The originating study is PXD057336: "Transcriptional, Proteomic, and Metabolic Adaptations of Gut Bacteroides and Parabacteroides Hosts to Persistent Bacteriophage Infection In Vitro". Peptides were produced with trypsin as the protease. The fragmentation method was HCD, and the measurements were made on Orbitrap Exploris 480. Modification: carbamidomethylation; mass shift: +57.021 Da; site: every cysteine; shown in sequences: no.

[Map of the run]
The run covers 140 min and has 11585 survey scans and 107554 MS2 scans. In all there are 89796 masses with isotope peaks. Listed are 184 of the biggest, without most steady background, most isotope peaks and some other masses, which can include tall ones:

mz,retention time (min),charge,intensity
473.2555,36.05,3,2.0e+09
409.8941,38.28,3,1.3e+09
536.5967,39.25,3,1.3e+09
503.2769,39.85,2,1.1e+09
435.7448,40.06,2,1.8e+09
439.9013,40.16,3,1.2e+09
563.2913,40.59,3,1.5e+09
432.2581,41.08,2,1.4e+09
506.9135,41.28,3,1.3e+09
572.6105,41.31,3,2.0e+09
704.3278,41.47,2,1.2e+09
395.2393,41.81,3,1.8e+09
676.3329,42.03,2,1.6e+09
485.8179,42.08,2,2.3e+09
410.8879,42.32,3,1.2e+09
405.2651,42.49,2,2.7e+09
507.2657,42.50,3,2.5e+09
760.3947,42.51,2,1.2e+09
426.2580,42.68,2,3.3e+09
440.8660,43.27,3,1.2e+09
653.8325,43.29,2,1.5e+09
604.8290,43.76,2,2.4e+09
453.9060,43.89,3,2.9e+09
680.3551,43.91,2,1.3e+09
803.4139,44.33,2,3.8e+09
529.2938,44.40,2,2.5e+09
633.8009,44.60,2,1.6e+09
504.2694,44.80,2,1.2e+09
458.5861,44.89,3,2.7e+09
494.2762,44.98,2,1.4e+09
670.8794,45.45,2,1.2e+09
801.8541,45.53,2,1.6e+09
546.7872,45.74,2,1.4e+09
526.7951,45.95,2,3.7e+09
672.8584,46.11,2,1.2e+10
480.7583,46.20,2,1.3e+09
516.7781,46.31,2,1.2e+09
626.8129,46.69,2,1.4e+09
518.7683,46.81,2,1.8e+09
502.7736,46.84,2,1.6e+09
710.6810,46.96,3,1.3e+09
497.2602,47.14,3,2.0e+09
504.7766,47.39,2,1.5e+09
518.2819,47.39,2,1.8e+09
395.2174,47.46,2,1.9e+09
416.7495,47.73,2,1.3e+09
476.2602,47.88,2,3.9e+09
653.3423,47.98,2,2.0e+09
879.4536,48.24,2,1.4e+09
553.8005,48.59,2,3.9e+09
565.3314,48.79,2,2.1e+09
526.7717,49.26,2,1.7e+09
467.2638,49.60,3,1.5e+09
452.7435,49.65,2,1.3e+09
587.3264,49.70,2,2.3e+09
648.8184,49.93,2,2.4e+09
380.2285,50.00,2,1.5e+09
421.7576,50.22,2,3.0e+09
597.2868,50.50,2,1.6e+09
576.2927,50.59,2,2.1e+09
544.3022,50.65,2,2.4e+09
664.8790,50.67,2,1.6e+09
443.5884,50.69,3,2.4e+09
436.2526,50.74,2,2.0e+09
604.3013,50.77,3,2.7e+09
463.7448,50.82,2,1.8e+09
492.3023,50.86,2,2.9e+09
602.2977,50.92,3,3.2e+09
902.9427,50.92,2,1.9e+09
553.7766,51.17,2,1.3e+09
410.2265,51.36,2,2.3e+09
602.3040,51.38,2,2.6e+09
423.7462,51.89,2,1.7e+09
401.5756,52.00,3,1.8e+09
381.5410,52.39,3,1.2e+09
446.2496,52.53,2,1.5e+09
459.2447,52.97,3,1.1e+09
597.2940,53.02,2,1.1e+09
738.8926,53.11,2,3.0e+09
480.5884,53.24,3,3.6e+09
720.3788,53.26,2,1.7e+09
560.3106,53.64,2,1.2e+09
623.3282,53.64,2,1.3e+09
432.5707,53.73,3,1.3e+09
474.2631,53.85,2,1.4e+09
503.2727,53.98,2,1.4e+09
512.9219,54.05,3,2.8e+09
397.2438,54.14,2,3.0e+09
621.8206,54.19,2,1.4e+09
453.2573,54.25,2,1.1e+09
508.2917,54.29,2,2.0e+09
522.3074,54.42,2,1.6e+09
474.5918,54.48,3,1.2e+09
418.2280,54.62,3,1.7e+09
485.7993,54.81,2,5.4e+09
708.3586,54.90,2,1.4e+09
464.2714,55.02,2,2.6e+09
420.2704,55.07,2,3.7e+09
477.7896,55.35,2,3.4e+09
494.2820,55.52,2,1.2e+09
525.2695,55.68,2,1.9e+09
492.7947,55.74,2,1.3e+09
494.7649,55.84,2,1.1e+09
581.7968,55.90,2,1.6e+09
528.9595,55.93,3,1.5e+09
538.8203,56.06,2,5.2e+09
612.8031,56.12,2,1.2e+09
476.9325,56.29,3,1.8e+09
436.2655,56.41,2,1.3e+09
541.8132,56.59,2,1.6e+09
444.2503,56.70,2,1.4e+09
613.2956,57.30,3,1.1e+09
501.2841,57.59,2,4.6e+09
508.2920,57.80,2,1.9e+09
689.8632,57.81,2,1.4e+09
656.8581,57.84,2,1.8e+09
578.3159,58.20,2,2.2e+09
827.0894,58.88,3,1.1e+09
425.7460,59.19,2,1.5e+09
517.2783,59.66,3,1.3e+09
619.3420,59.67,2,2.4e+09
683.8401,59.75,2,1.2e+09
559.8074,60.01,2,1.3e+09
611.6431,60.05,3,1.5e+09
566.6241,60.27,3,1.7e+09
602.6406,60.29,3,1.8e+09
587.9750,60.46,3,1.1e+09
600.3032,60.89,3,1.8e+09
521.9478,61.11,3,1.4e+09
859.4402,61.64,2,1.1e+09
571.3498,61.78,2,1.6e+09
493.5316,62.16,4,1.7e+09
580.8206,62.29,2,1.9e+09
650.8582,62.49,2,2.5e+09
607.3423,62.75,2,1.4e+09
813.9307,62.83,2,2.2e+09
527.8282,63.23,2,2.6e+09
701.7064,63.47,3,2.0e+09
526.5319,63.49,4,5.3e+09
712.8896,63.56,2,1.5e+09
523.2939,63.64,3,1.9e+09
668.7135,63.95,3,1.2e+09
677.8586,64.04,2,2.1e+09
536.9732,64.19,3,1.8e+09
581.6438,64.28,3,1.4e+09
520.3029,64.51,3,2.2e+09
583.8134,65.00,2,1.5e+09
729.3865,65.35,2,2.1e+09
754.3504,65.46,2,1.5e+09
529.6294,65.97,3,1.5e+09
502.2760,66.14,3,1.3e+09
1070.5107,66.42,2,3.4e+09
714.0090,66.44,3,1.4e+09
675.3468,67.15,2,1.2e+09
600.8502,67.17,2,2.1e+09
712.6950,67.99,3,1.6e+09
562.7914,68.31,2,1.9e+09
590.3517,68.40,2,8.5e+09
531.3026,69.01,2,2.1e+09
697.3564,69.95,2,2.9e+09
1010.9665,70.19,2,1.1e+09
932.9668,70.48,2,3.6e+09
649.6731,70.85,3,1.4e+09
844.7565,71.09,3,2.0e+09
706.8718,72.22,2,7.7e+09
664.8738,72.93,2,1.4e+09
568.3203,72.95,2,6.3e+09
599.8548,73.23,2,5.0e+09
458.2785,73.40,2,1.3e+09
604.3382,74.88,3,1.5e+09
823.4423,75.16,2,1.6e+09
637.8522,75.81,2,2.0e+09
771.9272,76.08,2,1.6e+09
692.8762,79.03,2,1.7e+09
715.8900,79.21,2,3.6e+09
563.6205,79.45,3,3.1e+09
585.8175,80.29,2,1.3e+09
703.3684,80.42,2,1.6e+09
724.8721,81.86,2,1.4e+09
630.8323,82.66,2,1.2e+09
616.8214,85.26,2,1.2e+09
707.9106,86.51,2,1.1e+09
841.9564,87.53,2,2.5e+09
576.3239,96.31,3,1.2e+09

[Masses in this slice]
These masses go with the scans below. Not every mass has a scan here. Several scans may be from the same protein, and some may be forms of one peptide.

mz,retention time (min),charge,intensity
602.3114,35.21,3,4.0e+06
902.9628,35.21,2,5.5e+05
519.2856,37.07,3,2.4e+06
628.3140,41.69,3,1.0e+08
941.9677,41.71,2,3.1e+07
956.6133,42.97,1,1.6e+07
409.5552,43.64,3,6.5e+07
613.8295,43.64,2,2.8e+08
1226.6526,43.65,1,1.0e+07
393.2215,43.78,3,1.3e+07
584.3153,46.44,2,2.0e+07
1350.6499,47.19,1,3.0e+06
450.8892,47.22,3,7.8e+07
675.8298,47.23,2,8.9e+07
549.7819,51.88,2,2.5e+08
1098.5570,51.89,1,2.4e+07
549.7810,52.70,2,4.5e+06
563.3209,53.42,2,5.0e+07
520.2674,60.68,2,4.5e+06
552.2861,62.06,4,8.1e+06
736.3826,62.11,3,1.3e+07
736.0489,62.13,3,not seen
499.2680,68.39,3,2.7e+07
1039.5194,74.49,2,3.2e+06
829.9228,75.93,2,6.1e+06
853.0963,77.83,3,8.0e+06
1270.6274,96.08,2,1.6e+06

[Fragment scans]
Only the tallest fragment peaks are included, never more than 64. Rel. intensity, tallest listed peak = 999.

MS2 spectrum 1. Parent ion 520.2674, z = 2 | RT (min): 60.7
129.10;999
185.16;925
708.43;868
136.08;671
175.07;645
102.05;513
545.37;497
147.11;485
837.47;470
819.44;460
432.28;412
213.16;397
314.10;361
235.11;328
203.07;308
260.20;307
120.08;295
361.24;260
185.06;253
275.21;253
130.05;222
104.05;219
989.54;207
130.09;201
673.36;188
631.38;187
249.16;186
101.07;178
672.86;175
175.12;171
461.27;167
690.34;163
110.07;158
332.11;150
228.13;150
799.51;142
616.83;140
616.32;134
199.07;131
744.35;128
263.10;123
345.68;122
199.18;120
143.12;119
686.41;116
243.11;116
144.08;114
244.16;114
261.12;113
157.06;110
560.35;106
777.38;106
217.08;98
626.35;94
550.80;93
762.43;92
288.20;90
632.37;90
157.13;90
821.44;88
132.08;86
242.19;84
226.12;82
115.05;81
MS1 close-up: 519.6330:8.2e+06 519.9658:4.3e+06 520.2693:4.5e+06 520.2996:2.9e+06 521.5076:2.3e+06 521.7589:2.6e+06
What each peak is:
ion	m/z
y1+	147.11
y2+	260.20
y3+	361.24
y4+	432.28
y5+	545.37
y6+	708.43
y7+	837.47
b2+	203.07
b3+	332.11
y1-H2O+	129.10
y1-NH3+	130.09
y2-H2O+	242.19
b2-H2O+	185.06
b3-H2O+	314.10
a2+	175.07
immonium E	102.05
immonium Y	136.08
Sequence: DSEYLATLK
Match probability: 0.99
Close rivals: none close
Source protein: Uncharacterized protein (DWX27_04630, A0A412PDD9, Bacteroides intestinalis)

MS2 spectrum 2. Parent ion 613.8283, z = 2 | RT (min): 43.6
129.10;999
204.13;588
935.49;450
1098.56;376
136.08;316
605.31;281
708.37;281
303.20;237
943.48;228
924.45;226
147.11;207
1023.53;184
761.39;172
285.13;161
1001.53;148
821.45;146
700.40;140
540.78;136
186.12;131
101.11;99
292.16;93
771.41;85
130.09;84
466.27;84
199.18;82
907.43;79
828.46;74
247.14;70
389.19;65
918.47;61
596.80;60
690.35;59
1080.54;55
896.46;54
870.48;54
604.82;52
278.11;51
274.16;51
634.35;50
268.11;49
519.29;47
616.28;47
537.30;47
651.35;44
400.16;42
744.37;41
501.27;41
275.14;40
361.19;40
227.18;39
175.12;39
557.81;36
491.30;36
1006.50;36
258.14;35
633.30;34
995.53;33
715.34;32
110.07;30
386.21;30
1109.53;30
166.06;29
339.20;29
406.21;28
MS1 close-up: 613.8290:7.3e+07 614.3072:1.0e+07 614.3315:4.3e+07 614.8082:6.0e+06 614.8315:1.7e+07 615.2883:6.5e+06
What each peak is:
ion	m/z
y1+	147.11
y2+	204.13
y3+	303.20
y4+	466.27
y5+	537.30
y6+	651.35
y7+	708.37
y8+	821.45
y9+	935.49
y10+	1098.56
b2+	292.16
b3+	406.21
b4+	519.29
b6+	690.35
b7+	761.39
b8+	924.45
b9+	1023.53
b10+	1080.54
b10++	540.78
y1-H2O+	129.10
y1-NH3+	130.09
y2-H2O+	186.12
y9-NH3+	918.47
b2-H2O+	274.16
b2-NH3+	275.14
b3-NH3+	389.19
b7-NH3+	744.37
b8-NH3+	907.43
b9-NH3+	1006.50
a1+	101.11
a4+	491.30
a8+	896.46
a9+	995.53
prec-H2O++	604.82
prec-NH3++	605.31
int YN	278.11
immonium Y	136.08
Sequence: KYNLGNAYVGK
Match probability: 0.99
Close rivals: none close
Source protein: Uncharacterized protein (DWX27_04630, A0A412PDD9, Bacteroides intestinalis)
Another precursor seems to contribute: FHDQPVSIER, 2+, precursor 614.31. Ions: y1+ 175.12, b2+ 285.13, b3+ 400.16, y6+ 700.40, y7+ 828.46, y8+ 943.48

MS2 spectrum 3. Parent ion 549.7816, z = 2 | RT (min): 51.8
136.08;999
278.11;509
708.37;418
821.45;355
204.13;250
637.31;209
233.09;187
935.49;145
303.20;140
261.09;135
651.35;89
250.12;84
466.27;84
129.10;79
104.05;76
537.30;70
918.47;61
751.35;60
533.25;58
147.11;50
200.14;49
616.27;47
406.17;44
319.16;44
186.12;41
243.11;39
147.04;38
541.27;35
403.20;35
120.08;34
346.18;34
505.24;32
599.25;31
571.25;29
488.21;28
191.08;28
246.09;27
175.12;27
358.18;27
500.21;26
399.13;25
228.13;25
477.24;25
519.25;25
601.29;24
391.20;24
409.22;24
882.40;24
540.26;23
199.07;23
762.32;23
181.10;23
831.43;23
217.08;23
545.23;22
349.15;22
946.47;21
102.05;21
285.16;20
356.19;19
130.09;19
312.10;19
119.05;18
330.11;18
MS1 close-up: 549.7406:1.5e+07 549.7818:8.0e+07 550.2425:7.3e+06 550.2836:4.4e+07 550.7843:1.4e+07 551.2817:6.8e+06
Relative to scan 2, the neutral mass is about 128.09 Da lighter. Shared peaks include that scan's y2+, y3+, y4+, y5+, y6+, y7+, y8+ and y9+. Moved by the same mass: scan 2's b3+ to 278.11 (b2+ here), b4+ to 391.20 (b3+ here).
What each peak is:
ion	m/z
y1+	147.11
y2+	204.13
y3+	303.20
y4+	466.27
y5+	537.30
y6+	651.35
y7+	708.37
y8+	821.45
y9+	935.49
b2+	278.11
b3+	391.20
y1-H2O+	129.10
y1-NH3+	130.09
y2-H2O+	186.12
y7-NH3++	346.18
y9-NH3+	918.47
b2-NH3+	261.09
b5-NH3+	545.23
b6-NH3+	616.27
a2+	250.12
prec-NH3++	541.27
int NL-CO	200.14
int NL	228.13
int GNA	243.11
int NLG	285.16
int NAY	349.15
int LGNA	356.19
int GNAY	406.17
immonium Y	136.08
Sequence: YNLGNAYVGK
Match probability: 0.99
Close rivals: none close
Source protein: Uncharacterized protein (DWX27_04630, A0A412PDD9, Bacteroides intestinalis)
Another precursor seems to contribute: ESMNPMAYR, 2+, precursor 549.74. Ions: y1+ 175.12, b2+ 217.08, y3+ 409.22, y4+ 540.26, y5+ 637.31, y6+ 751.35, y7+ 882.40

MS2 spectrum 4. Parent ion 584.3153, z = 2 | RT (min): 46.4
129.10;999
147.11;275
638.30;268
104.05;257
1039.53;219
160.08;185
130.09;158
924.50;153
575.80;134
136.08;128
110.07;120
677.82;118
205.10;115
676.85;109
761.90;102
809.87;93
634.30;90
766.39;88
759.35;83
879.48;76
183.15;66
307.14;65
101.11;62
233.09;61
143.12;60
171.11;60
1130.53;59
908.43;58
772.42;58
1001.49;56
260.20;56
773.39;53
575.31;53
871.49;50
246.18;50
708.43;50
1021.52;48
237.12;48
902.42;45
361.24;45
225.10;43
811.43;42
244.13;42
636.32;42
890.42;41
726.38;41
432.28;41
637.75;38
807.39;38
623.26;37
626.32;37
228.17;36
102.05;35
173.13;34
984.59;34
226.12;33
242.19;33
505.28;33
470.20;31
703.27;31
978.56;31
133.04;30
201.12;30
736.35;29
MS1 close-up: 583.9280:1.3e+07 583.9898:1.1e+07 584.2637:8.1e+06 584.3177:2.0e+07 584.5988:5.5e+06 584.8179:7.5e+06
Relative to scan 1, this peptide measures about 128.10 Da heavier. The peaks in common include that scan's y1+, y2+, y3+, y4+ and y6+.
What each peak is:
ion	m/z
y1+	147.11
y2+	260.20
y3+	361.24
y4+	432.28
y6+	708.43
y8+	924.50
y9+	1039.53
b2+	244.13
b5+	623.26
b6+	736.35
b7+	807.39
b8+	908.43
b9+	1021.52
y1-H2O+	129.10
y1-NH3+	130.09
y2-H2O+	242.19
b2-H2O+	226.12
b8-H2O+	890.42
a1+	101.11
prec-H2O++	575.31
prec-NH3++	575.80
immonium E	102.05
immonium Y	136.08
Sequence: KDSEYLATLK
Match probability: 0.99
Close rivals: none close
Source protein: Uncharacterized protein (DWX27_04630, A0A412PDD9, Bacteroides intestinalis)
Another precursor seems to contribute: MTYSHEVEHMCVVK, 3+, precursor 583.93. Ions: b2+ 233.09, y2+ 246.18, y4+ 505.28, y5+ 636.32, y7+ 902.42, y8+ 1001.49, y9+ 1130.53

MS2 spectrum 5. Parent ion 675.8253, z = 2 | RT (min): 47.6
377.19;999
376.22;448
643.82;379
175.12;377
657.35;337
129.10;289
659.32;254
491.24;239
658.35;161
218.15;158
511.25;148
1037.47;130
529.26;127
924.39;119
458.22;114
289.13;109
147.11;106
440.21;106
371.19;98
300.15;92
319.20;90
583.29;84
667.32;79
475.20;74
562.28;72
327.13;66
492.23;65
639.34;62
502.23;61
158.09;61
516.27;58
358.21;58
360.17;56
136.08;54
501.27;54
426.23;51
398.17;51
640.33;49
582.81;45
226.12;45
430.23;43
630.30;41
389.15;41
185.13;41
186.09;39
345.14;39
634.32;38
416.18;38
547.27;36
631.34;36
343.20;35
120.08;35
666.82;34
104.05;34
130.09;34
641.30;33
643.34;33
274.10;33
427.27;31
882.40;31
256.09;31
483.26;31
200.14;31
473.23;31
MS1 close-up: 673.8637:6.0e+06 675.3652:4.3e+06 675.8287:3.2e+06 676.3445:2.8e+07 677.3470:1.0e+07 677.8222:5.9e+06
What each peak is:
ion	m/z
y1+	147.11
y8+	924.39
y9+	1037.47
y10++	583.29
b2+	186.09
b4+	427.27
y1-H2O+	129.10
y1-NH3+	130.09
a2+	158.09
prec-H2O++	666.82
prec-NH3++	667.32
immonium F	120.08
Sequence: ANKLDDAEEAFK
Match probability: 0.85
Close rivals: other (0.15)
Source protein: Uncharacterized protein (DWX27_04630, A0A412PDD9, Bacteroides intestinalis)

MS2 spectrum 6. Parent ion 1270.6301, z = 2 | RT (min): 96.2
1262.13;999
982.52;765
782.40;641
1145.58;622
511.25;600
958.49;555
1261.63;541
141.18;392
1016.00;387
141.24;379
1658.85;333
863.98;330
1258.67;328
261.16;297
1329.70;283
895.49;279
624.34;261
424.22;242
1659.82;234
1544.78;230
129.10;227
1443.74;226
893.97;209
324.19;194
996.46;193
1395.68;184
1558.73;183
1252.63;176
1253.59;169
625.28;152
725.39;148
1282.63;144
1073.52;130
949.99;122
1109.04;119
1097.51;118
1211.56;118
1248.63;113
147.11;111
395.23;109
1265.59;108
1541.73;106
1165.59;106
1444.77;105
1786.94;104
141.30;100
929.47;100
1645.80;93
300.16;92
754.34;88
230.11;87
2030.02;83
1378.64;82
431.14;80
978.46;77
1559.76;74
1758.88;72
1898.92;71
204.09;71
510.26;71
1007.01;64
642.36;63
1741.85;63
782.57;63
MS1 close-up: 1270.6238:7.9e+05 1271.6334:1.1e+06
What each peak is:
ion	m/z
y1+	147.11
y2+	261.16
y3+	424.22
y4+	511.25
y5+	624.34
y6+	725.39
y7+	782.40
y8+	895.49
y9+	982.52
y10+	1145.58
y11+	1258.67
y12+	1329.70
y13+	1443.74
y14+	1544.78
y15+	1658.85
y16+	1786.94
y16++	893.97
y17++	958.49
y18++	1016.00
y19++	1073.52
y20++	1109.04
y21++	1165.59
b3+	324.19
b4+	395.23
b5+	510.26
b6+	625.28
b7+	754.34
b9+	996.46
b10+	1097.51
b11+	1211.56
b13+	1395.68
b14+	1558.73
b15+	1645.80
b16+	1758.88
b19+	2030.02
y1-H2O+	129.10
y17-NH3++	949.99
b9-H2O+	978.46
b13-NH3+	1378.64
b14-NH3+	1541.73
b16-NH3+	1741.85
b18-H2O+	1898.92
b19-NH3++	1007.01
prec-H2O++	1261.63
prec-NH3++	1262.13
int LAD	300.16
int ADDE	431.14
Sequence: [Gln->pyro-Glu]-QVLADDEKNTNALYSLGTLSYNK
Match probability: 0.99
Close rivals: none close
Source protein: Uncharacterized protein (DWX27_04630, A0A412PDD9, Bacteroides intestinalis)

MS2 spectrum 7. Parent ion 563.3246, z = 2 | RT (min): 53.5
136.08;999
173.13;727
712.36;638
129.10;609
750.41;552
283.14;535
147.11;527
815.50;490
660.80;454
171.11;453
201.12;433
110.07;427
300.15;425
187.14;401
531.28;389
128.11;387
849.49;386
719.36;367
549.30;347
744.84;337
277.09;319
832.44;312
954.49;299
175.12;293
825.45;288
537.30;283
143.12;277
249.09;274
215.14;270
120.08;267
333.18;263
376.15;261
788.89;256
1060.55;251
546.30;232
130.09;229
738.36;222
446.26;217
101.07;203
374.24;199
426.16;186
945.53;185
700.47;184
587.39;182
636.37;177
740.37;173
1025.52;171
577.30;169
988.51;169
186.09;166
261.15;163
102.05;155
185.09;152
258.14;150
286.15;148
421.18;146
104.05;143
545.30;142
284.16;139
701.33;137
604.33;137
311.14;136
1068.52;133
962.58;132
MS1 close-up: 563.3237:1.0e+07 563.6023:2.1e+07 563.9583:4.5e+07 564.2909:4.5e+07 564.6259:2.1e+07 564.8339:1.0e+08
What each peak is:
ion	m/z
y1+	147.11
y5+	587.39
y6+	700.47
y7+	815.50
y8+	962.58
b2+	311.14
b3+	426.16
y1-H2O+	129.10
y1-NH3+	130.09
y8-NH3+	945.53
a2+	283.14
int DIA	300.15
immonium Q	101.07
immonium F	120.08
immonium Y	136.08
Sequence: YFDIAIQKK
Match probability: 0.90
Close rivals: none close
Source protein: Uncharacterized protein (DWX27_04630, A0A412PDD9, Bacteroides intestinalis)
Another precursor seems to contribute: M[Oxidation]EVNVYNIK, 2+, precursor 563.28. Ions: b2+ 277.09, y3+ 374.24, b3+ 376.15, y4+ 537.30, y5+ 636.37, y6+ 750.41, y7+ 849.49

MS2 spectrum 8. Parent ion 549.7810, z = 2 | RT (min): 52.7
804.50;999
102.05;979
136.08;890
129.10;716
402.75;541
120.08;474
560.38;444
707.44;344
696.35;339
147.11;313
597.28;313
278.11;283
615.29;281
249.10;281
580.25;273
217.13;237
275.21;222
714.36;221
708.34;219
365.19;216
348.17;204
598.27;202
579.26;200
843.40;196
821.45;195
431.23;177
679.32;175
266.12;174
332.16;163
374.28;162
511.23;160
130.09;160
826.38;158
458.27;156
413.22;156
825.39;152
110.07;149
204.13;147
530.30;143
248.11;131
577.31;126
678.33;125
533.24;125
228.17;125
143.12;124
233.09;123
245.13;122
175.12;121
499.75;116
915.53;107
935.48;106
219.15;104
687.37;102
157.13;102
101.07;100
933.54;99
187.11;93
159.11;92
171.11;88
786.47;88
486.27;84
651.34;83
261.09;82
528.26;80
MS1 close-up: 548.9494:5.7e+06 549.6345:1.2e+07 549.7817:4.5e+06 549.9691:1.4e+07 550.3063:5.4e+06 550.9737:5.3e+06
The same precursor as scan 3. The peaks in common include that scan's b2+, y1+, y2+, y6+, y8+ and y9+.
What each peak is:
ion	m/z
y1+	147.11
y2+	204.13
y6+	651.34
y8+	821.45
y9+	935.48
b2+	278.11
y1-H2O+	129.10
y1-NH3+	130.09
y2-NH3+	187.11
b2-NH3+	261.09
b6-H2O+	615.29
immonium Y	136.08
Sequence: YNLGNAYVGK
Match probability: 0.99
Close rivals: none close
Source protein: Uncharacterized protein (DWX27_04630, A0A412PDD9, Bacteroides intestinalis)

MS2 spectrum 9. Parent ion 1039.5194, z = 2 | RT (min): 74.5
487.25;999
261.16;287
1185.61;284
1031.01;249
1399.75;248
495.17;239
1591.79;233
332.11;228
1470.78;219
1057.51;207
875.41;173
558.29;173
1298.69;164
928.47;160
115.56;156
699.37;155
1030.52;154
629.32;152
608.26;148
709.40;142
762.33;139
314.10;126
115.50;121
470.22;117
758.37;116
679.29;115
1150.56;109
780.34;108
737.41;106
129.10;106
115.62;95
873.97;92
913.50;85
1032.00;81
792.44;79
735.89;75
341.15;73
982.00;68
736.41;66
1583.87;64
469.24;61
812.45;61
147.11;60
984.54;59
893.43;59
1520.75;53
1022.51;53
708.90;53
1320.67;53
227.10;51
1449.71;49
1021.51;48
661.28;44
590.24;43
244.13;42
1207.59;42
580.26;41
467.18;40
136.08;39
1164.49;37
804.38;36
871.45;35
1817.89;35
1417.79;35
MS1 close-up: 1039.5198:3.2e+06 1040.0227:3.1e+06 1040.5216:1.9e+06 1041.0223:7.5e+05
Relative to scan 1, the neutral mass is about 1038.50 Da heavier. Shared peaks include scan 1's b3+ and y1+. Shifted by that mass: scan 1's y2+ to 1298.69 (y12+ here), y3+ to 1399.75 (y13+ here), y4+ to 1470.78 (y14+ here), y5+ to 1583.87 (y15+ here).
What each peak is:
ion	m/z
y1+	147.11
y2+	261.16
y4+	487.25
y5+	558.29
y6+	629.32
y7+	758.37
y8+	871.45
y9+	928.47
y10+	1057.51
y11+	1185.61
y12+	1298.69
y13+	1399.75
y14+	1470.78
y14++	735.89
y15+	1583.87
y15++	792.44
y16++	873.97
y18++	982.00
b3+	332.11
b4+	495.17
b5+	608.26
b6+	679.29
b7+	780.34
b8+	893.43
b9+	1021.51
b10+	1150.56
b11+	1207.59
b12+	1320.67
b13+	1449.71
b14+	1520.75
b15+	1591.79
b17+	1817.89
y1-H2O+	129.10
y2-NH3+	244.13
y4-H2O+	469.24
y4-NH3+	470.22
b3-H2O+	314.10
b5-H2O+	590.24
b6-H2O+	661.28
b7-H2O+	762.33
b8-H2O+	875.41
a4+	467.18
a5+	580.26
prec-H2O++	1030.52
prec-NH3++	1031.01
int PE	227.10
int PEN	341.15
immonium Y	136.08
b9+ 13C	1022.51
Sequence: DSEYLATLKEGIEAAPENK
Match probability: 0.99
Close rivals: none close
Source protein: Uncharacterized protein (DWX27_04630, A0A412PDD9, Bacteroides intestinalis)

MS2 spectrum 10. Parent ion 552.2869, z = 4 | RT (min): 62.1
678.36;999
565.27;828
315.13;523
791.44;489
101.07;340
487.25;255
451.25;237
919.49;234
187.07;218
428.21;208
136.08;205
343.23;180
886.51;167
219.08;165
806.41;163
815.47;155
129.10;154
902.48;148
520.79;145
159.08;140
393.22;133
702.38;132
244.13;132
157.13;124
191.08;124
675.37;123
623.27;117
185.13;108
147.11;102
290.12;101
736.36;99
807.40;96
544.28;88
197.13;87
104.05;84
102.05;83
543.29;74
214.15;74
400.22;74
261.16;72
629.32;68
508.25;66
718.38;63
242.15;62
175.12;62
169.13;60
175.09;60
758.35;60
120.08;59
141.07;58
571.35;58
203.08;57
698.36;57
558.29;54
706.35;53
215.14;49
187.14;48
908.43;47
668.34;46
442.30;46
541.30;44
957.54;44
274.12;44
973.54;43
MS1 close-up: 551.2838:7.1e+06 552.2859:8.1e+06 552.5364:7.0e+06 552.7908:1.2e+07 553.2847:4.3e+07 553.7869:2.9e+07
Against scan 9, the neutral mass is about 128.09 Da heavier. Shared peaks include that scan's y1+, y2+, y4+, y5+ and y6+. Shifted by that mass: scan 9's b4+ to 623.27 (b5+ here), b7+ to 908.43 (b8+ here).
What each peak is:
ion	m/z
y1+	147.11
y2+	261.16
y4+	487.25
y5+	558.29
y6+	629.32
b2+	244.13
b5+	623.27
b8+	908.43
b12++	668.34
y1-H2O+	129.10
immonium E	102.05
immonium Y	136.08
Sequence: KDSEYLATLKEGIEAAPENK
Match probability: 0.90
Close rivals: none close
Source protein: Uncharacterized protein (DWX27_04630, A0A412PDD9, Bacteroides intestinalis)
Another precursor seems to contribute: GEQIIGDFAR, 2+, precursor 553.28. Ions: y1+ 175.12, b2+ 187.07, b3+ 315.13, y3+ 393.22, b4+ 428.21, y4+ 508.25, b5+ 541.30, y5+ 565.27, y6+ 678.36, y7+ 791.44, y8+ 919.49

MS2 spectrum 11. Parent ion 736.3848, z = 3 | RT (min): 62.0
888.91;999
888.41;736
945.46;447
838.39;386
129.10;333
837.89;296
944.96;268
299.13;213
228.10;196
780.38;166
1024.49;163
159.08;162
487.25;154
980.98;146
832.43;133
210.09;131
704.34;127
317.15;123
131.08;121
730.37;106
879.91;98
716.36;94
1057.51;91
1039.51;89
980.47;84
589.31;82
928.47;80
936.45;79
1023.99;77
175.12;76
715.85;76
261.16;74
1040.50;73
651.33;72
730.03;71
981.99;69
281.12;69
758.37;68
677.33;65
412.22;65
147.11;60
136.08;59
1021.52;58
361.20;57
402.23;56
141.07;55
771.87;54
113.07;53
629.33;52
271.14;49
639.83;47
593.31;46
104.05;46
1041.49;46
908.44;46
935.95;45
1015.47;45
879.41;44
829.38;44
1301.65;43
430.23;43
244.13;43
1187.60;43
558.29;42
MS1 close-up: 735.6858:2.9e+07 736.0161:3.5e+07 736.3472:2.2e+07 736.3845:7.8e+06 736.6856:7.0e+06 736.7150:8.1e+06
What each peak is:
ion	m/z
y1+	147.11
y2+	261.16
y2++	131.08
y4+	487.25
y5+	558.29
y6+	629.33
y7+	758.37
y9+	928.47
y10+	1057.51
y11++	593.31
y18++	981.99
y19++	1039.51
b2+	244.13
b8+	908.44
b9+	1021.52
b11++	639.83
y1-H2O+	129.10
y10-NH3+	1040.50
prec-NH3+++	730.37
immonium Y	136.08
Sequence: KDSEYLATLKEGIEAAPENK with an M+1 precursor
Match probability: 0.99
Close rivals: none close
Source protein: Uncharacterized protein (DWX27_04630, A0A412PDD9, Bacteroides intestinalis)

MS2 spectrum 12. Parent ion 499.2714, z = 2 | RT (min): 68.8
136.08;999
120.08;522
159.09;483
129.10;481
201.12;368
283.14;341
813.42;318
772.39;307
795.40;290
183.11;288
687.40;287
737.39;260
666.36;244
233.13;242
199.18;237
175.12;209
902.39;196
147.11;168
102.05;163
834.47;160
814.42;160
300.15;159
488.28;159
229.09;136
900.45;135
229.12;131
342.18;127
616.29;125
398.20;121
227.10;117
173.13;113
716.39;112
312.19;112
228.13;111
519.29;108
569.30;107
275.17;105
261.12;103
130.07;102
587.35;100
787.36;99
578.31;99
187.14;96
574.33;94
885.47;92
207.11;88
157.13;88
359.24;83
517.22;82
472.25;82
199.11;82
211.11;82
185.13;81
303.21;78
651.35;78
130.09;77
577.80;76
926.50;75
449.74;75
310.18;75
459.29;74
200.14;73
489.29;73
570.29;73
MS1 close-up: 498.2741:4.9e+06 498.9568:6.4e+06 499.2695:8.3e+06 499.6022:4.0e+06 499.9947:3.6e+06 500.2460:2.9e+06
Against scan 7, this peptide measures about 128.11 Da lighter. The peaks in common include scan 7's y1+. Shifted by that mass: that scan's y5+ to 459.29 (y4+ here), y7+ to 687.40 (y6+ here), y8+ to 834.47 (y7+ here).
What each peak is:
ion	m/z
y1+	147.11
y2+	275.17
y4+	459.29
y6+	687.40
y7+	834.47
y1-H2O+	129.10
y1-NH3+	130.09
a2+	283.14
int DIA	300.15
immonium F	120.08
immonium Y	136.08
Sequence: YFDIAIQK
Match probability: 0.99
Close rivals: none close
Source protein: Uncharacterized protein (DWX27_04630, A0A412PDD9, Bacteroides intestinalis)
Another precursor seems to contribute: EVINNLFFSEKR, 3+, precursor 499.27. Ions: y1+ 175.12, b2+ 229.12, y2+ 303.21, y4+ 519.29, y5+ 666.36, y6+ 813.42, y7+ 926.50

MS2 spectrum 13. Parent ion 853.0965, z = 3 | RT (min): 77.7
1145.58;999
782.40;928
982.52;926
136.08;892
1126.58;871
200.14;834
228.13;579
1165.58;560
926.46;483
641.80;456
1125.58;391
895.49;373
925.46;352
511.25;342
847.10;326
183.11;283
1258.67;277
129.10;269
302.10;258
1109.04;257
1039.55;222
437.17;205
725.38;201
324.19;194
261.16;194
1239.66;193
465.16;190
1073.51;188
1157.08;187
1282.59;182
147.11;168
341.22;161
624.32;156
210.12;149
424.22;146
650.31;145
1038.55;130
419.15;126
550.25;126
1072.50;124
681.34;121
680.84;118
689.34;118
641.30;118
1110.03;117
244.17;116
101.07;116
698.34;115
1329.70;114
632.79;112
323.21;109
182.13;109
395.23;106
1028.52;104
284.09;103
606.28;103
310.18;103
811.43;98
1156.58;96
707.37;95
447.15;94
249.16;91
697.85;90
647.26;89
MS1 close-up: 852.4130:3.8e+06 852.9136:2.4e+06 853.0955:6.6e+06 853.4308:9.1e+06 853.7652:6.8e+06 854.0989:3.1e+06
Relative to scan 6, the neutral mass is about 17.02 Da heavier. Shared peaks include that scan's y8+, y9+, y10+, y11+, y12+, y19++, y20++ and y21++. Shifted by that mass: that scan's b3+ to 341.22.
What each peak is:
ion	m/z
y1+	147.11
y2+	261.16
y3+	424.22
y4+	511.25
y6+	725.38
y7+	782.40
y8+	895.49
y9+	982.52
y10+	1145.58
y11+	1258.67
y12+	1329.70
y19++	1073.51
y20++	1109.04
y21++	1165.58
b2+	228.13
b3+	341.22
b12++	650.31
y1-H2O+	129.10
y6-H2O+	707.37
b2-H2O+	210.12
b3-H2O+	323.21
b3-NH3+	324.19
b4-NH3+	395.23
b11-NH3++	606.28
b12-NH3+	1282.59
b12-H2O++	641.30
b12-NH3++	641.80
b13-H2O++	697.85
b13-NH3++	698.34
a1+	101.07
a2+	200.14
prec-H2O+++	847.10
int ADD	302.10
immonium Y	136.08
Sequence: QVLADDEKNTNALYSLGTLSYNK
Match probability: 0.99
Close rivals: none close
Source protein: Uncharacterized protein (DWX27_04630, A0A412PDD9, Bacteroides intestinalis)

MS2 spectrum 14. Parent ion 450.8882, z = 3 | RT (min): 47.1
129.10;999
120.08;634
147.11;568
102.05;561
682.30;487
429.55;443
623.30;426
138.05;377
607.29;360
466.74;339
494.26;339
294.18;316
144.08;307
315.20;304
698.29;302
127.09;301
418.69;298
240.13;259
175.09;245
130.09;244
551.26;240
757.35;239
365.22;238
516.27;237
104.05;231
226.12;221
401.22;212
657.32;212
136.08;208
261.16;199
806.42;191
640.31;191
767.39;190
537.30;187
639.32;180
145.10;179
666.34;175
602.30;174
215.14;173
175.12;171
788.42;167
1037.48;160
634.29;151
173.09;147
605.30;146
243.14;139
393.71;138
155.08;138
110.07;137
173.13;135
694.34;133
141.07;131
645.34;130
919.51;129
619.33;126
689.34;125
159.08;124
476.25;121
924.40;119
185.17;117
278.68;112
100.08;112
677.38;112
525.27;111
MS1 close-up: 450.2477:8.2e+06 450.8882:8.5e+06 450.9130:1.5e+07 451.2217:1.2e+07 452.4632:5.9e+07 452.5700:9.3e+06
Same neutral mass as scan 5, at another charge and at about the same time. Recurring here: scan 5's y1+, y8+ and y9+.
What each peak is:
ion	m/z
y1+	147.11
y2+	294.18
y3+	365.22
y4+	494.26
y5+	623.30
y6+	694.34
y8+	924.40
y9+	1037.48
y11++	640.31
b6+	657.32
y1-H2O+	129.10
y1-NH3+	130.09
y4-H2O+	476.25
y5-H2O+	605.30
b5-NH3+	525.27
b6-H2O+	639.32
immonium E	102.05
immonium F	120.08
Sequence: ANKLDDAEEAFK
Match probability: 0.99
Close rivals: none close
Source protein: Uncharacterized protein (DWX27_04630, A0A412PDD9, Bacteroides intestinalis)

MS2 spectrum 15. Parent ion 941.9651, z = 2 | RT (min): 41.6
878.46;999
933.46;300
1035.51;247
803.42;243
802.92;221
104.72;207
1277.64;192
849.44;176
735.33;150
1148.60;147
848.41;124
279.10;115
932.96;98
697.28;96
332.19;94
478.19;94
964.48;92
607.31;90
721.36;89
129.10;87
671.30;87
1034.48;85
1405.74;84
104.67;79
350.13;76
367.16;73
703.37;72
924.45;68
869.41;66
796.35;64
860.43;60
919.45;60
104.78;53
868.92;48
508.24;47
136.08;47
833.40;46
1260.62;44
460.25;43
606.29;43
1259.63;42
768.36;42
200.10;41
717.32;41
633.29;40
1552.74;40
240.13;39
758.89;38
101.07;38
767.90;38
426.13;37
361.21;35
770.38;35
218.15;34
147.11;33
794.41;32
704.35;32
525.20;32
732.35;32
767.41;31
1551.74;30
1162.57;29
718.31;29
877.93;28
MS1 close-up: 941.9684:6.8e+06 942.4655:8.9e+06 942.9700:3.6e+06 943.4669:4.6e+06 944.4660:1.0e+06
What each peak is:
ion	m/z
y1+	147.11
y2+	218.15
y3+	332.19
y4+	460.25
y6+	721.36
y8+	964.48
y9+	1035.51
y10+	1148.60
y11+	1277.64
y12+	1405.74
y12++	703.37
y13++	767.41
y14++	802.92
y15++	860.43
b2+	279.10
b3+	350.13
b4+	478.19
b5+	606.29
b6+	735.33
b7+	848.41
b8+	919.45
b9+	1034.48
b10+	1162.57
b13+	1551.74
b15++	868.92
y1-H2O+	129.10
y11-H2O+	1259.63
y11-NH3+	1260.62
y13-NH3++	758.89
y14-NH3++	794.41
b6-H2O+	717.32
prec-H2O++	932.96
prec-NH3++	933.46
int AQ	200.10
immonium Q	101.07
immonium Y	136.08
y14++ 13C	803.42
b15++ 13C	869.41
b13+ 13C	1552.74
Sequence: YDAQKEIADKNFQNAK
Match probability: 0.99
Close rivals: none close
Source protein: Uncharacterized protein (DWX27_04630, A0A412PDD9, Bacteroides intestinalis)

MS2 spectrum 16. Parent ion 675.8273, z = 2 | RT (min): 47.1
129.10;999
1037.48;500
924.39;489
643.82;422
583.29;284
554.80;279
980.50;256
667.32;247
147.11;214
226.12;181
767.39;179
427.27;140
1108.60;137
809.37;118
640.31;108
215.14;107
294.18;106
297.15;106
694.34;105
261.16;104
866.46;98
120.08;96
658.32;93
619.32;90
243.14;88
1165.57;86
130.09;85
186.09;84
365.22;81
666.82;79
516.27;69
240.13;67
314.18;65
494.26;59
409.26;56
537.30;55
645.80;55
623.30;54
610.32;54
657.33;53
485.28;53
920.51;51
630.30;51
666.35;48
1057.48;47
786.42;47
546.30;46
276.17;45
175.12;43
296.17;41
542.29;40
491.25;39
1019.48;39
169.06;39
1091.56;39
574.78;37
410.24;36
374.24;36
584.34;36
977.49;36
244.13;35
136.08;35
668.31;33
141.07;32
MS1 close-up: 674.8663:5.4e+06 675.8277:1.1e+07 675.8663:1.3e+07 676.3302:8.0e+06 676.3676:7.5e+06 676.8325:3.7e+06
The same neutral mass as scan 14, at another charge and at about the same time. Shared peaks include scan 14's y1+, y2+, y3+, y4+, y6+, y8+, y9+ and y11++.
What each peak is:
ion	m/z
y1+	147.11
y2+	294.18
y3+	365.22
y4+	494.26
y6+	694.34
y7+	809.37
y8+	924.39
y9+	1037.48
y10+	1165.57
y10++	583.29
y11++	640.31
b2+	186.09
b3+	314.18
b4+	427.27
b5+	542.29
b10+	1057.48
y1-H2O+	129.10
y1-NH3+	130.09
y2-H2O+	276.17
y10-NH3++	574.78
b2-NH3+	169.06
b3-H2O+	296.17
b3-NH3+	297.15
b4-H2O+	409.26
b4-NH3+	410.24
prec-H2O++	666.82
prec-NH3++	667.32
immonium F	120.08
Sequence: ANKLDDAEEAFK
Match probability: 0.99
Close rivals: none close
Source protein: Uncharacterized protein (DWX27_04630, A0A412PDD9, Bacteroides intestinalis)
Another precursor seems to contribute: IEKNVTEYLNK, 2+, precursor 675.87. Ions: y2+ 261.16, y3+ 374.24, y4+ 537.30, y5+ 666.35, y6+ 767.39, y7+ 866.46, b8+ 977.49, y8+ 980.50, y9+ 1108.60

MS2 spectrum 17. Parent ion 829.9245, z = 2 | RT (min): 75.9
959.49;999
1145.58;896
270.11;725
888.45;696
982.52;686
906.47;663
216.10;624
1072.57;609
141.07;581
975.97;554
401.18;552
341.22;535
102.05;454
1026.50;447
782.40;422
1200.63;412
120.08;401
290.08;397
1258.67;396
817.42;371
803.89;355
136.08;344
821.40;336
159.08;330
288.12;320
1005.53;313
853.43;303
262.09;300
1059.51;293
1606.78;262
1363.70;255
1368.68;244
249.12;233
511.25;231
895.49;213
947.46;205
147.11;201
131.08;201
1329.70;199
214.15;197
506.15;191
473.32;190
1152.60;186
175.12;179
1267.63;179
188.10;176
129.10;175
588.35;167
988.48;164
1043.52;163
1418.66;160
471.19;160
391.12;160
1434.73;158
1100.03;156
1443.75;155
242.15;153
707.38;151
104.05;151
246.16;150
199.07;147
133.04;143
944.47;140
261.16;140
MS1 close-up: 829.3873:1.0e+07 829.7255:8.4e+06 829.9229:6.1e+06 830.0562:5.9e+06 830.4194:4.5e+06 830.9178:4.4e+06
Against scan 13, this peptide measures about 898.43 Da lighter. The peaks in common include that scan's y2+, y4+, y7+, y8+, y9+, y10+, y11+ and y12+.
What each peak is:
ion	m/z
y1+	147.11
y2+	261.16
y4+	511.25
y7+	782.40
y8+	895.49
y9+	982.52
y10+	1145.58
y11+	1258.67
y12+	1329.70
y13+	1443.75
b2+	216.10
b4+	401.18
y1-H2O+	129.10
b2-NH3+	199.07
a2+	188.10
prec-NH3++	821.40
immonium Y	136.08
Sequence: NTNALYSLGTLSYNK
Match probability: 0.99
Close rivals: none close
Source protein: Uncharacterized protein (DWX27_04630, A0A412PDD9, Bacteroides intestinalis)
Another precursor seems to contribute: GTEFTGGMVGDAYQLAANDDVKAR, 3+, precursor 829.38. Ions: b2+ 159.08, y1+ 175.12, y2+ 246.16, b3+ 288.12, y4+ 473.32, y5+ 588.35, y7+ 817.42, y8+ 888.45, y9+ 959.49, y10+ 1072.57, y11+ 1200.63, y12+ 1363.70, y13+ 1434.73, y15+ 1606.78

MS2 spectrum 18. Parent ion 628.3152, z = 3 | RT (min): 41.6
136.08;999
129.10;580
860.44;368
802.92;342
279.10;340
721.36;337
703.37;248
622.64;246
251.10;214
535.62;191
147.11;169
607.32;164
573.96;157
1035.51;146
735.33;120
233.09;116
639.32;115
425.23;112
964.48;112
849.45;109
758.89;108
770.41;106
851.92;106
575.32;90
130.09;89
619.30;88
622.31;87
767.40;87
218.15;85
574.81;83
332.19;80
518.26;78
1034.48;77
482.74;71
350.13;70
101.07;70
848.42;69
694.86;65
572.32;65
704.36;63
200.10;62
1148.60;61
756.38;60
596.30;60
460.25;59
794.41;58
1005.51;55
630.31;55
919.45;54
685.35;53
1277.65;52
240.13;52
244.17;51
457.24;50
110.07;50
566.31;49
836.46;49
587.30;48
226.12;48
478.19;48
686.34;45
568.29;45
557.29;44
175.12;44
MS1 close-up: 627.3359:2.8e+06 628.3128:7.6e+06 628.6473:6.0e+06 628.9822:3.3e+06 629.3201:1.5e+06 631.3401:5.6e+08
Same neutral mass as scan 15, at another charge and at about the same time. The peaks in common include that scan's y8+, y9+, y10+, y11+, y12++, y13++, y14++ and y15++.
What each peak is:
ion	m/z
y1+	147.11
y2+	218.15
y3+	332.19
y4+	460.25
y5+	607.32
y6+	721.36
y7+	849.45
y7++	425.23
y8+	964.48
y8++	482.74
y9+	1035.51
y9++	518.26
y10+	1148.60
y10++	574.81
y11+	1277.65
y11++	639.32
y12++	703.37
y13++	767.40
y14++	802.92
y14+++	535.62
y15++	860.44
y15+++	573.96
b2+	279.10
b3+	350.13
b4+	478.19
b6+	735.33
b7+	848.42
b8+	919.45
b9+	1034.48
y1-H2O+	129.10
y1-NH3+	130.09
y12-NH3++	694.86
y13-NH3++	758.89
y14-NH3++	794.41
y15-NH3++	851.92
a2+	251.10
prec-H2O+++	622.31
prec-NH3+++	622.64
int AQ	200.10
int AQKE	457.24
immonium Q	101.07
immonium Y	136.08
Sequence: YDAQKEIADKNFQNAK
Match probability: 0.99
Close rivals: none close
Source protein: Uncharacterized protein (DWX27_04630, A0A412PDD9, Bacteroides intestinalis)

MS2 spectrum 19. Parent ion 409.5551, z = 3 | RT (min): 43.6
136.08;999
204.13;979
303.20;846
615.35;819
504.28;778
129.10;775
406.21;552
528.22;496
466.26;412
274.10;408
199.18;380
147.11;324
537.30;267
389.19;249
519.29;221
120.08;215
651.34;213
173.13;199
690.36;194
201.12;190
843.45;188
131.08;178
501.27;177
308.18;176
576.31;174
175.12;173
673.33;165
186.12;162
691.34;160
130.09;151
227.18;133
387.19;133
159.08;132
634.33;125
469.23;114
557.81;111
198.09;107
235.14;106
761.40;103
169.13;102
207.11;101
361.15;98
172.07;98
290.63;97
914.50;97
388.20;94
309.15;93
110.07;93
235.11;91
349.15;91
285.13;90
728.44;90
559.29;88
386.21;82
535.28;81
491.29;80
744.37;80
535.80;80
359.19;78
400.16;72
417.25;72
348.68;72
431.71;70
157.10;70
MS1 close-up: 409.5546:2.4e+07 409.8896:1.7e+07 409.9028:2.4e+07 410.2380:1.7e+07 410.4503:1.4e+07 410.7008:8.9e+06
The same neutral mass as scan 2, at another charge and at about the same time. Shared peaks include that scan's b6+, b7+, y1+, y2+, y3+, y4+, y5+ and y6+.
What each peak is:
ion	m/z
y1+	147.11
y2+	204.13
y3+	303.20
y4+	466.26
y5+	537.30
y6+	651.34
b3+	406.21
b4+	519.29
b5+	576.31
b6+	690.36
b7+	761.40
y1-H2O+	129.10
y1-NH3+	130.09
y2-H2O+	186.12
y7-NH3+	691.34
b3-H2O+	388.20
b5-NH3+	559.29
b6-NH3+	673.33
b7-NH3+	744.37
a4+	491.29
int VG	157.10
int GN	172.07
int AY-CO	207.11
int AY	235.11
immonium Y	136.08
Sequence: KYNLGNAYVGK
Match probability: 0.99
Close rivals: none close
Source protein: Uncharacterized protein (DWX27_04630, A0A412PDD9, Bacteroides intestinalis)
Another precursor seems to contribute: FHDQPVSIER, 3+, precursor 409.87. Ions: y1+ 175.12, b3+ 400.16, y3+ 417.25, y4+ 504.28, b4+ 528.22

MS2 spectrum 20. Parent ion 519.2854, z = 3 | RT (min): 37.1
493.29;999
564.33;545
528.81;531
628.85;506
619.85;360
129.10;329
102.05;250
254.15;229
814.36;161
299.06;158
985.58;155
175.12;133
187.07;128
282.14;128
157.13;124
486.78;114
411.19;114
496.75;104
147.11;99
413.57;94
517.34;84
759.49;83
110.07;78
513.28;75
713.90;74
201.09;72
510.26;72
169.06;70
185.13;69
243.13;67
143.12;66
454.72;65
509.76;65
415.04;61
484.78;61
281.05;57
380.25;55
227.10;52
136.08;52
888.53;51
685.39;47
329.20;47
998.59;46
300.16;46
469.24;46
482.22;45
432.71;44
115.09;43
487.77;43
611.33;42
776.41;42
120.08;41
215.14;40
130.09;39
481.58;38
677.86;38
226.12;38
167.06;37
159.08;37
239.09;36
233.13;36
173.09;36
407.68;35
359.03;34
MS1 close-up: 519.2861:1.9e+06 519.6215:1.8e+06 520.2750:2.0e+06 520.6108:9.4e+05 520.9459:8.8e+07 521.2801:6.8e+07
What each peak is:
ion	m/z
y1+	175.12
y4+	517.34
y6++	380.25
y7+	888.53
y8+	985.58
y8++	493.29
y9++	528.81
y10++	564.33
y11++	628.85
y12++	685.39
y13++	713.90
b2+	187.07
b3+	300.16
y8-NH3++	484.78
y11-H2O++	619.85
b2-H2O+	169.06
b3-H2O+	282.14
b4-H2O+	411.19
b5-H2O+	482.22
a1+	102.05
a2+	159.08
prec-H2O+++	513.28
int EA-CO	173.09
int EA	201.09
int TL	215.14
int PE	227.10
int IE	243.13
int PENK	469.24
Sequence: EGIEAAPENKTLKR
Match probability: 0.99
Close rivals: none close
Source protein: Uncharacterized protein (DWX27_04630, A0A412PDD9, Bacteroides intestinalis)

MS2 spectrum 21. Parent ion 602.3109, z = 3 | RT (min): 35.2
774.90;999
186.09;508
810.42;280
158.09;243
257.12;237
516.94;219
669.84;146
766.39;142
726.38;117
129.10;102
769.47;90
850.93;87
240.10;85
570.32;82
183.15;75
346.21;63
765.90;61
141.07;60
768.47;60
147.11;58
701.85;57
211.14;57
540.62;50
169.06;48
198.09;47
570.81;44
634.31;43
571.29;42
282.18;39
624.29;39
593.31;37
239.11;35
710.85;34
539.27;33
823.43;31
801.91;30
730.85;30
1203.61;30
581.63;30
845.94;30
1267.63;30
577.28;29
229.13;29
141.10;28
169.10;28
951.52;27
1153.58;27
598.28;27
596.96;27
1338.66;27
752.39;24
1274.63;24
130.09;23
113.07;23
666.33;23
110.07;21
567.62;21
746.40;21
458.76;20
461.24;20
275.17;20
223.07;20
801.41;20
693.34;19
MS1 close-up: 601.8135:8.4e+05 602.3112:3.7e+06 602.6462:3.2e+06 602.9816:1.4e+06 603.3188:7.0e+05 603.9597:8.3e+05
What each peak is:
ion	m/z
y1+	147.11
y2+	275.17
y3+	346.21
y4+	461.24
y5+	624.29
y6+	752.39
y7+	823.43
y8+	951.52
y10+	1153.58
y11+	1267.63
y11++	634.31
y12+	1338.66
y12++	669.84
y13++	726.38
y14++	774.90
y14+++	516.94
y15++	810.42
y15+++	540.62
y16++	845.94
b2+	186.09
b3+	257.12
y1-H2O+	129.10
y1-NH3+	130.09
y14-H2O++	765.90
y14-NH3++	766.39
y15-H2O++	801.41
y15-NH3++	801.91
b2-NH3+	169.06
b3-H2O+	239.11
b3-NH3+	240.10
a2+	158.09
a3+	229.13
int AP-CO	141.10
int AP	169.10
int PL-CO	183.15
int PL	211.14
int APL	282.18
int PLANSD	598.28
Sequence: NAAPLANSDKAKYDAQK
Match probability: 0.99
Close rivals: none close
Source protein: Uncharacterized protein (DWX27_04630, A0A412PDD9, Bacteroides intestinalis)

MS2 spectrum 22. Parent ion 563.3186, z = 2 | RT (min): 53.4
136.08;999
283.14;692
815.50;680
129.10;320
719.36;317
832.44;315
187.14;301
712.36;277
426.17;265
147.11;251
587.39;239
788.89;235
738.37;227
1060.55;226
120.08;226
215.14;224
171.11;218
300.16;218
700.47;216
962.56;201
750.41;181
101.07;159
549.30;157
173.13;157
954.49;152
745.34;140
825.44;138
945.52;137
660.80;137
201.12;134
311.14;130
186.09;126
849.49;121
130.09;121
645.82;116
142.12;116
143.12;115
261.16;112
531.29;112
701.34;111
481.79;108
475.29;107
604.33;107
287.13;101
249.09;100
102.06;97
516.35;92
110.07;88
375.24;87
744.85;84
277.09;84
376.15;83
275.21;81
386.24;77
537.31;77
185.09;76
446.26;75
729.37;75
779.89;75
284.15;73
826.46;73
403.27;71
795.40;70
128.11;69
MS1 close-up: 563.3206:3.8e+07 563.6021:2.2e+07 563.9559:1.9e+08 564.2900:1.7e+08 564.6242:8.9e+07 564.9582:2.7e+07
Same precursor as scan 7 and at about the same time. The peaks in common include that scan's b2+, b3+, y1+, y5+, y6+, y7+ and y8+.
What each peak is:
ion	m/z
y1+	147.11
y2+	275.21
y3+	403.27
y4+	516.35
y5+	587.39
y6+	700.47
y7+	815.50
y8+	962.56
y8++	481.79
b2+	311.14
b3+	426.17
y1-H2O+	129.10
y1-NH3+	130.09
y3-NH3+	386.24
a2+	283.14
int DIA	300.16
immonium Q	101.07
immonium F	120.08
immonium Y	136.08
Sequence: YFDIAIQKK
Match probability: 0.99
Close rivals: none close
Source protein: Uncharacterized protein (DWX27_04630, A0A412PDD9, Bacteroides intestinalis)
Another precursor seems to contribute: ITGQTEDLLDEAKEK, 3+, precursor 563.95. Ions: b2+ 215.14, y4+ 475.29, y5+ 604.33, y6+ 719.36, b7+ 745.34, y7+ 832.44, y8+ 945.52, y9+ 1060.55

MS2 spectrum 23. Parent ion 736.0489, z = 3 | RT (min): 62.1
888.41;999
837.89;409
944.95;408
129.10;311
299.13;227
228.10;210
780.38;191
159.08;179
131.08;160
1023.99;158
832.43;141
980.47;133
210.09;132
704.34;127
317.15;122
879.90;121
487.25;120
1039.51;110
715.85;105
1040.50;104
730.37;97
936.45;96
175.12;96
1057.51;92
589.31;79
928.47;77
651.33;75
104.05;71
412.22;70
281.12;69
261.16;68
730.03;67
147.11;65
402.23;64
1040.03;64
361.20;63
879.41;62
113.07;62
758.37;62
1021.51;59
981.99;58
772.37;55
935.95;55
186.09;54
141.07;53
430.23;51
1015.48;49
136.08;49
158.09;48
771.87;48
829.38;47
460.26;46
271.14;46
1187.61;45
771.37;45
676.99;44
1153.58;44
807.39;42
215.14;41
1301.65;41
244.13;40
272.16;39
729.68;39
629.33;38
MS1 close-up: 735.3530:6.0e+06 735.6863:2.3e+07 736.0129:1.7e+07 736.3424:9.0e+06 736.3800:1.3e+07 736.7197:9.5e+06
Same neutral mass as scan 10, at another charge and at about the same time. The peaks in common include that scan's b2+, y1+, y2+, y4+ and y6+.
What each peak is:
ion	m/z
y1+	147.11
y2+	261.16
y2++	131.08
y4+	487.25
y6+	629.33
y7+	758.37
y9+	928.47
y10+	1057.51
y19++	1039.51
b2+	244.13
b7+	807.39
b9+	1021.51
y1-H2O+	129.10
prec-NH3+++	730.37
immonium Y	136.08
Sequence: KDSEYLATLKEGIEAAPENK
Match probability: 0.99
Close rivals: none close
Source protein: Uncharacterized protein (DWX27_04630, A0A412PDD9, Bacteroides intestinalis)
Another precursor seems to contribute: GTSALTDEENNQIKDEVWR, 3+, precursor 735.68. Ions: b2+ 159.08, y1+ 175.12, b4+ 317.15, y2+ 361.20, b5+ 430.23, y3+ 460.26, y4+ 589.31, y5+ 704.34, y6+ 832.43, y9+ 1187.61, y10+ 1301.65

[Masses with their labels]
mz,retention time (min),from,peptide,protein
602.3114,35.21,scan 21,NAAPLANSDKAKYDAQK,Uncharacterized protein (A0A412PDD9)
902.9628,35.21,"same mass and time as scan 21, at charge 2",NAAPLANSDKAKYDAQK,Uncharacterized protein (A0A412PDD9)
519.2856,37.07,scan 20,EGIEAAPENKTLKR,Uncharacterized protein (A0A412PDD9)
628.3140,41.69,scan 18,YDAQKEIADKNFQNAK,Uncharacterized protein (A0A412PDD9)
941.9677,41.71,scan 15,YDAQKEIADKNFQNAK,Uncharacterized protein (A0A412PDD9)
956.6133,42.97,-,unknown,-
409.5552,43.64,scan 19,KYNLGNAYVGK,Uncharacterized protein (A0A412PDD9)
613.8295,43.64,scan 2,KYNLGNAYVGK,Uncharacterized protein (A0A412PDD9)
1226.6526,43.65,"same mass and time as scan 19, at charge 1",KYNLGNAYVGK,Uncharacterized protein (A0A412PDD9)
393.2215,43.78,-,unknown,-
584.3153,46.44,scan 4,KDSEYLATLK,Uncharacterized protein (A0A412PDD9)
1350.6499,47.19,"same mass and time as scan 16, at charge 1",ANKLDDAEEAFK,Uncharacterized protein (A0A412PDD9)
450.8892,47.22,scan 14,ANKLDDAEEAFK,Uncharacterized protein (A0A412PDD9)
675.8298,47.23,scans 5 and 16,ANKLDDAEEAFK,Uncharacterized protein (A0A412PDD9)
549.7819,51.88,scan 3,YNLGNAYVGK,Uncharacterized protein (A0A412PDD9)
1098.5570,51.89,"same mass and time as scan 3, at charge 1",YNLGNAYVGK,Uncharacterized protein (A0A412PDD9)
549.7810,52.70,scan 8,YNLGNAYVGK,Uncharacterized protein (A0A412PDD9)
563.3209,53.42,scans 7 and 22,YFDIAIQKK,Uncharacterized protein (A0A412PDD9)
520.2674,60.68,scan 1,DSEYLATLK,Uncharacterized protein (A0A412PDD9)
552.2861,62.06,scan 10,KDSEYLATLKEGIEAAPENK,Uncharacterized protein (A0A412PDD9)
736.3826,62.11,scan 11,KDSEYLATLKEGIEAAPENK with an M+1 precursor,Uncharacterized protein (A0A412PDD9)
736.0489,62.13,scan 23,KDSEYLATLKEGIEAAPENK,Uncharacterized protein (A0A412PDD9)
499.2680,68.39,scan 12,YFDIAIQK,Uncharacterized protein (A0A412PDD9)
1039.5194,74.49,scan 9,DSEYLATLKEGIEAAPENK,Uncharacterized protein (A0A412PDD9)
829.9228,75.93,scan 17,NTNALYSLGTLSYNK,Uncharacterized protein (A0A412PDD9)
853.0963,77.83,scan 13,QVLADDEKNTNALYSLGTLSYNK,Uncharacterized protein (A0A412PDD9)
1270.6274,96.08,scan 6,[Gln->pyro-Glu]-QVLADDEKNTNALYSLGTLSYNK,Uncharacterized protein (A0A412PDD9)

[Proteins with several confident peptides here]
- Scans 1, 2, 3, 4, 5, 6, 7, 8, 9, 10, 11, 12, 13, 14, 15, 16, 17, 18, 19, 20, 21, 22 and 23: 14 peptides of Uncharacterized protein (DWX27_04630, A0A412PDD9, Bacteroides intestinalis). These scans cover residues 81-99, 108-131, 147-181 and 188-215 of its 251 residues.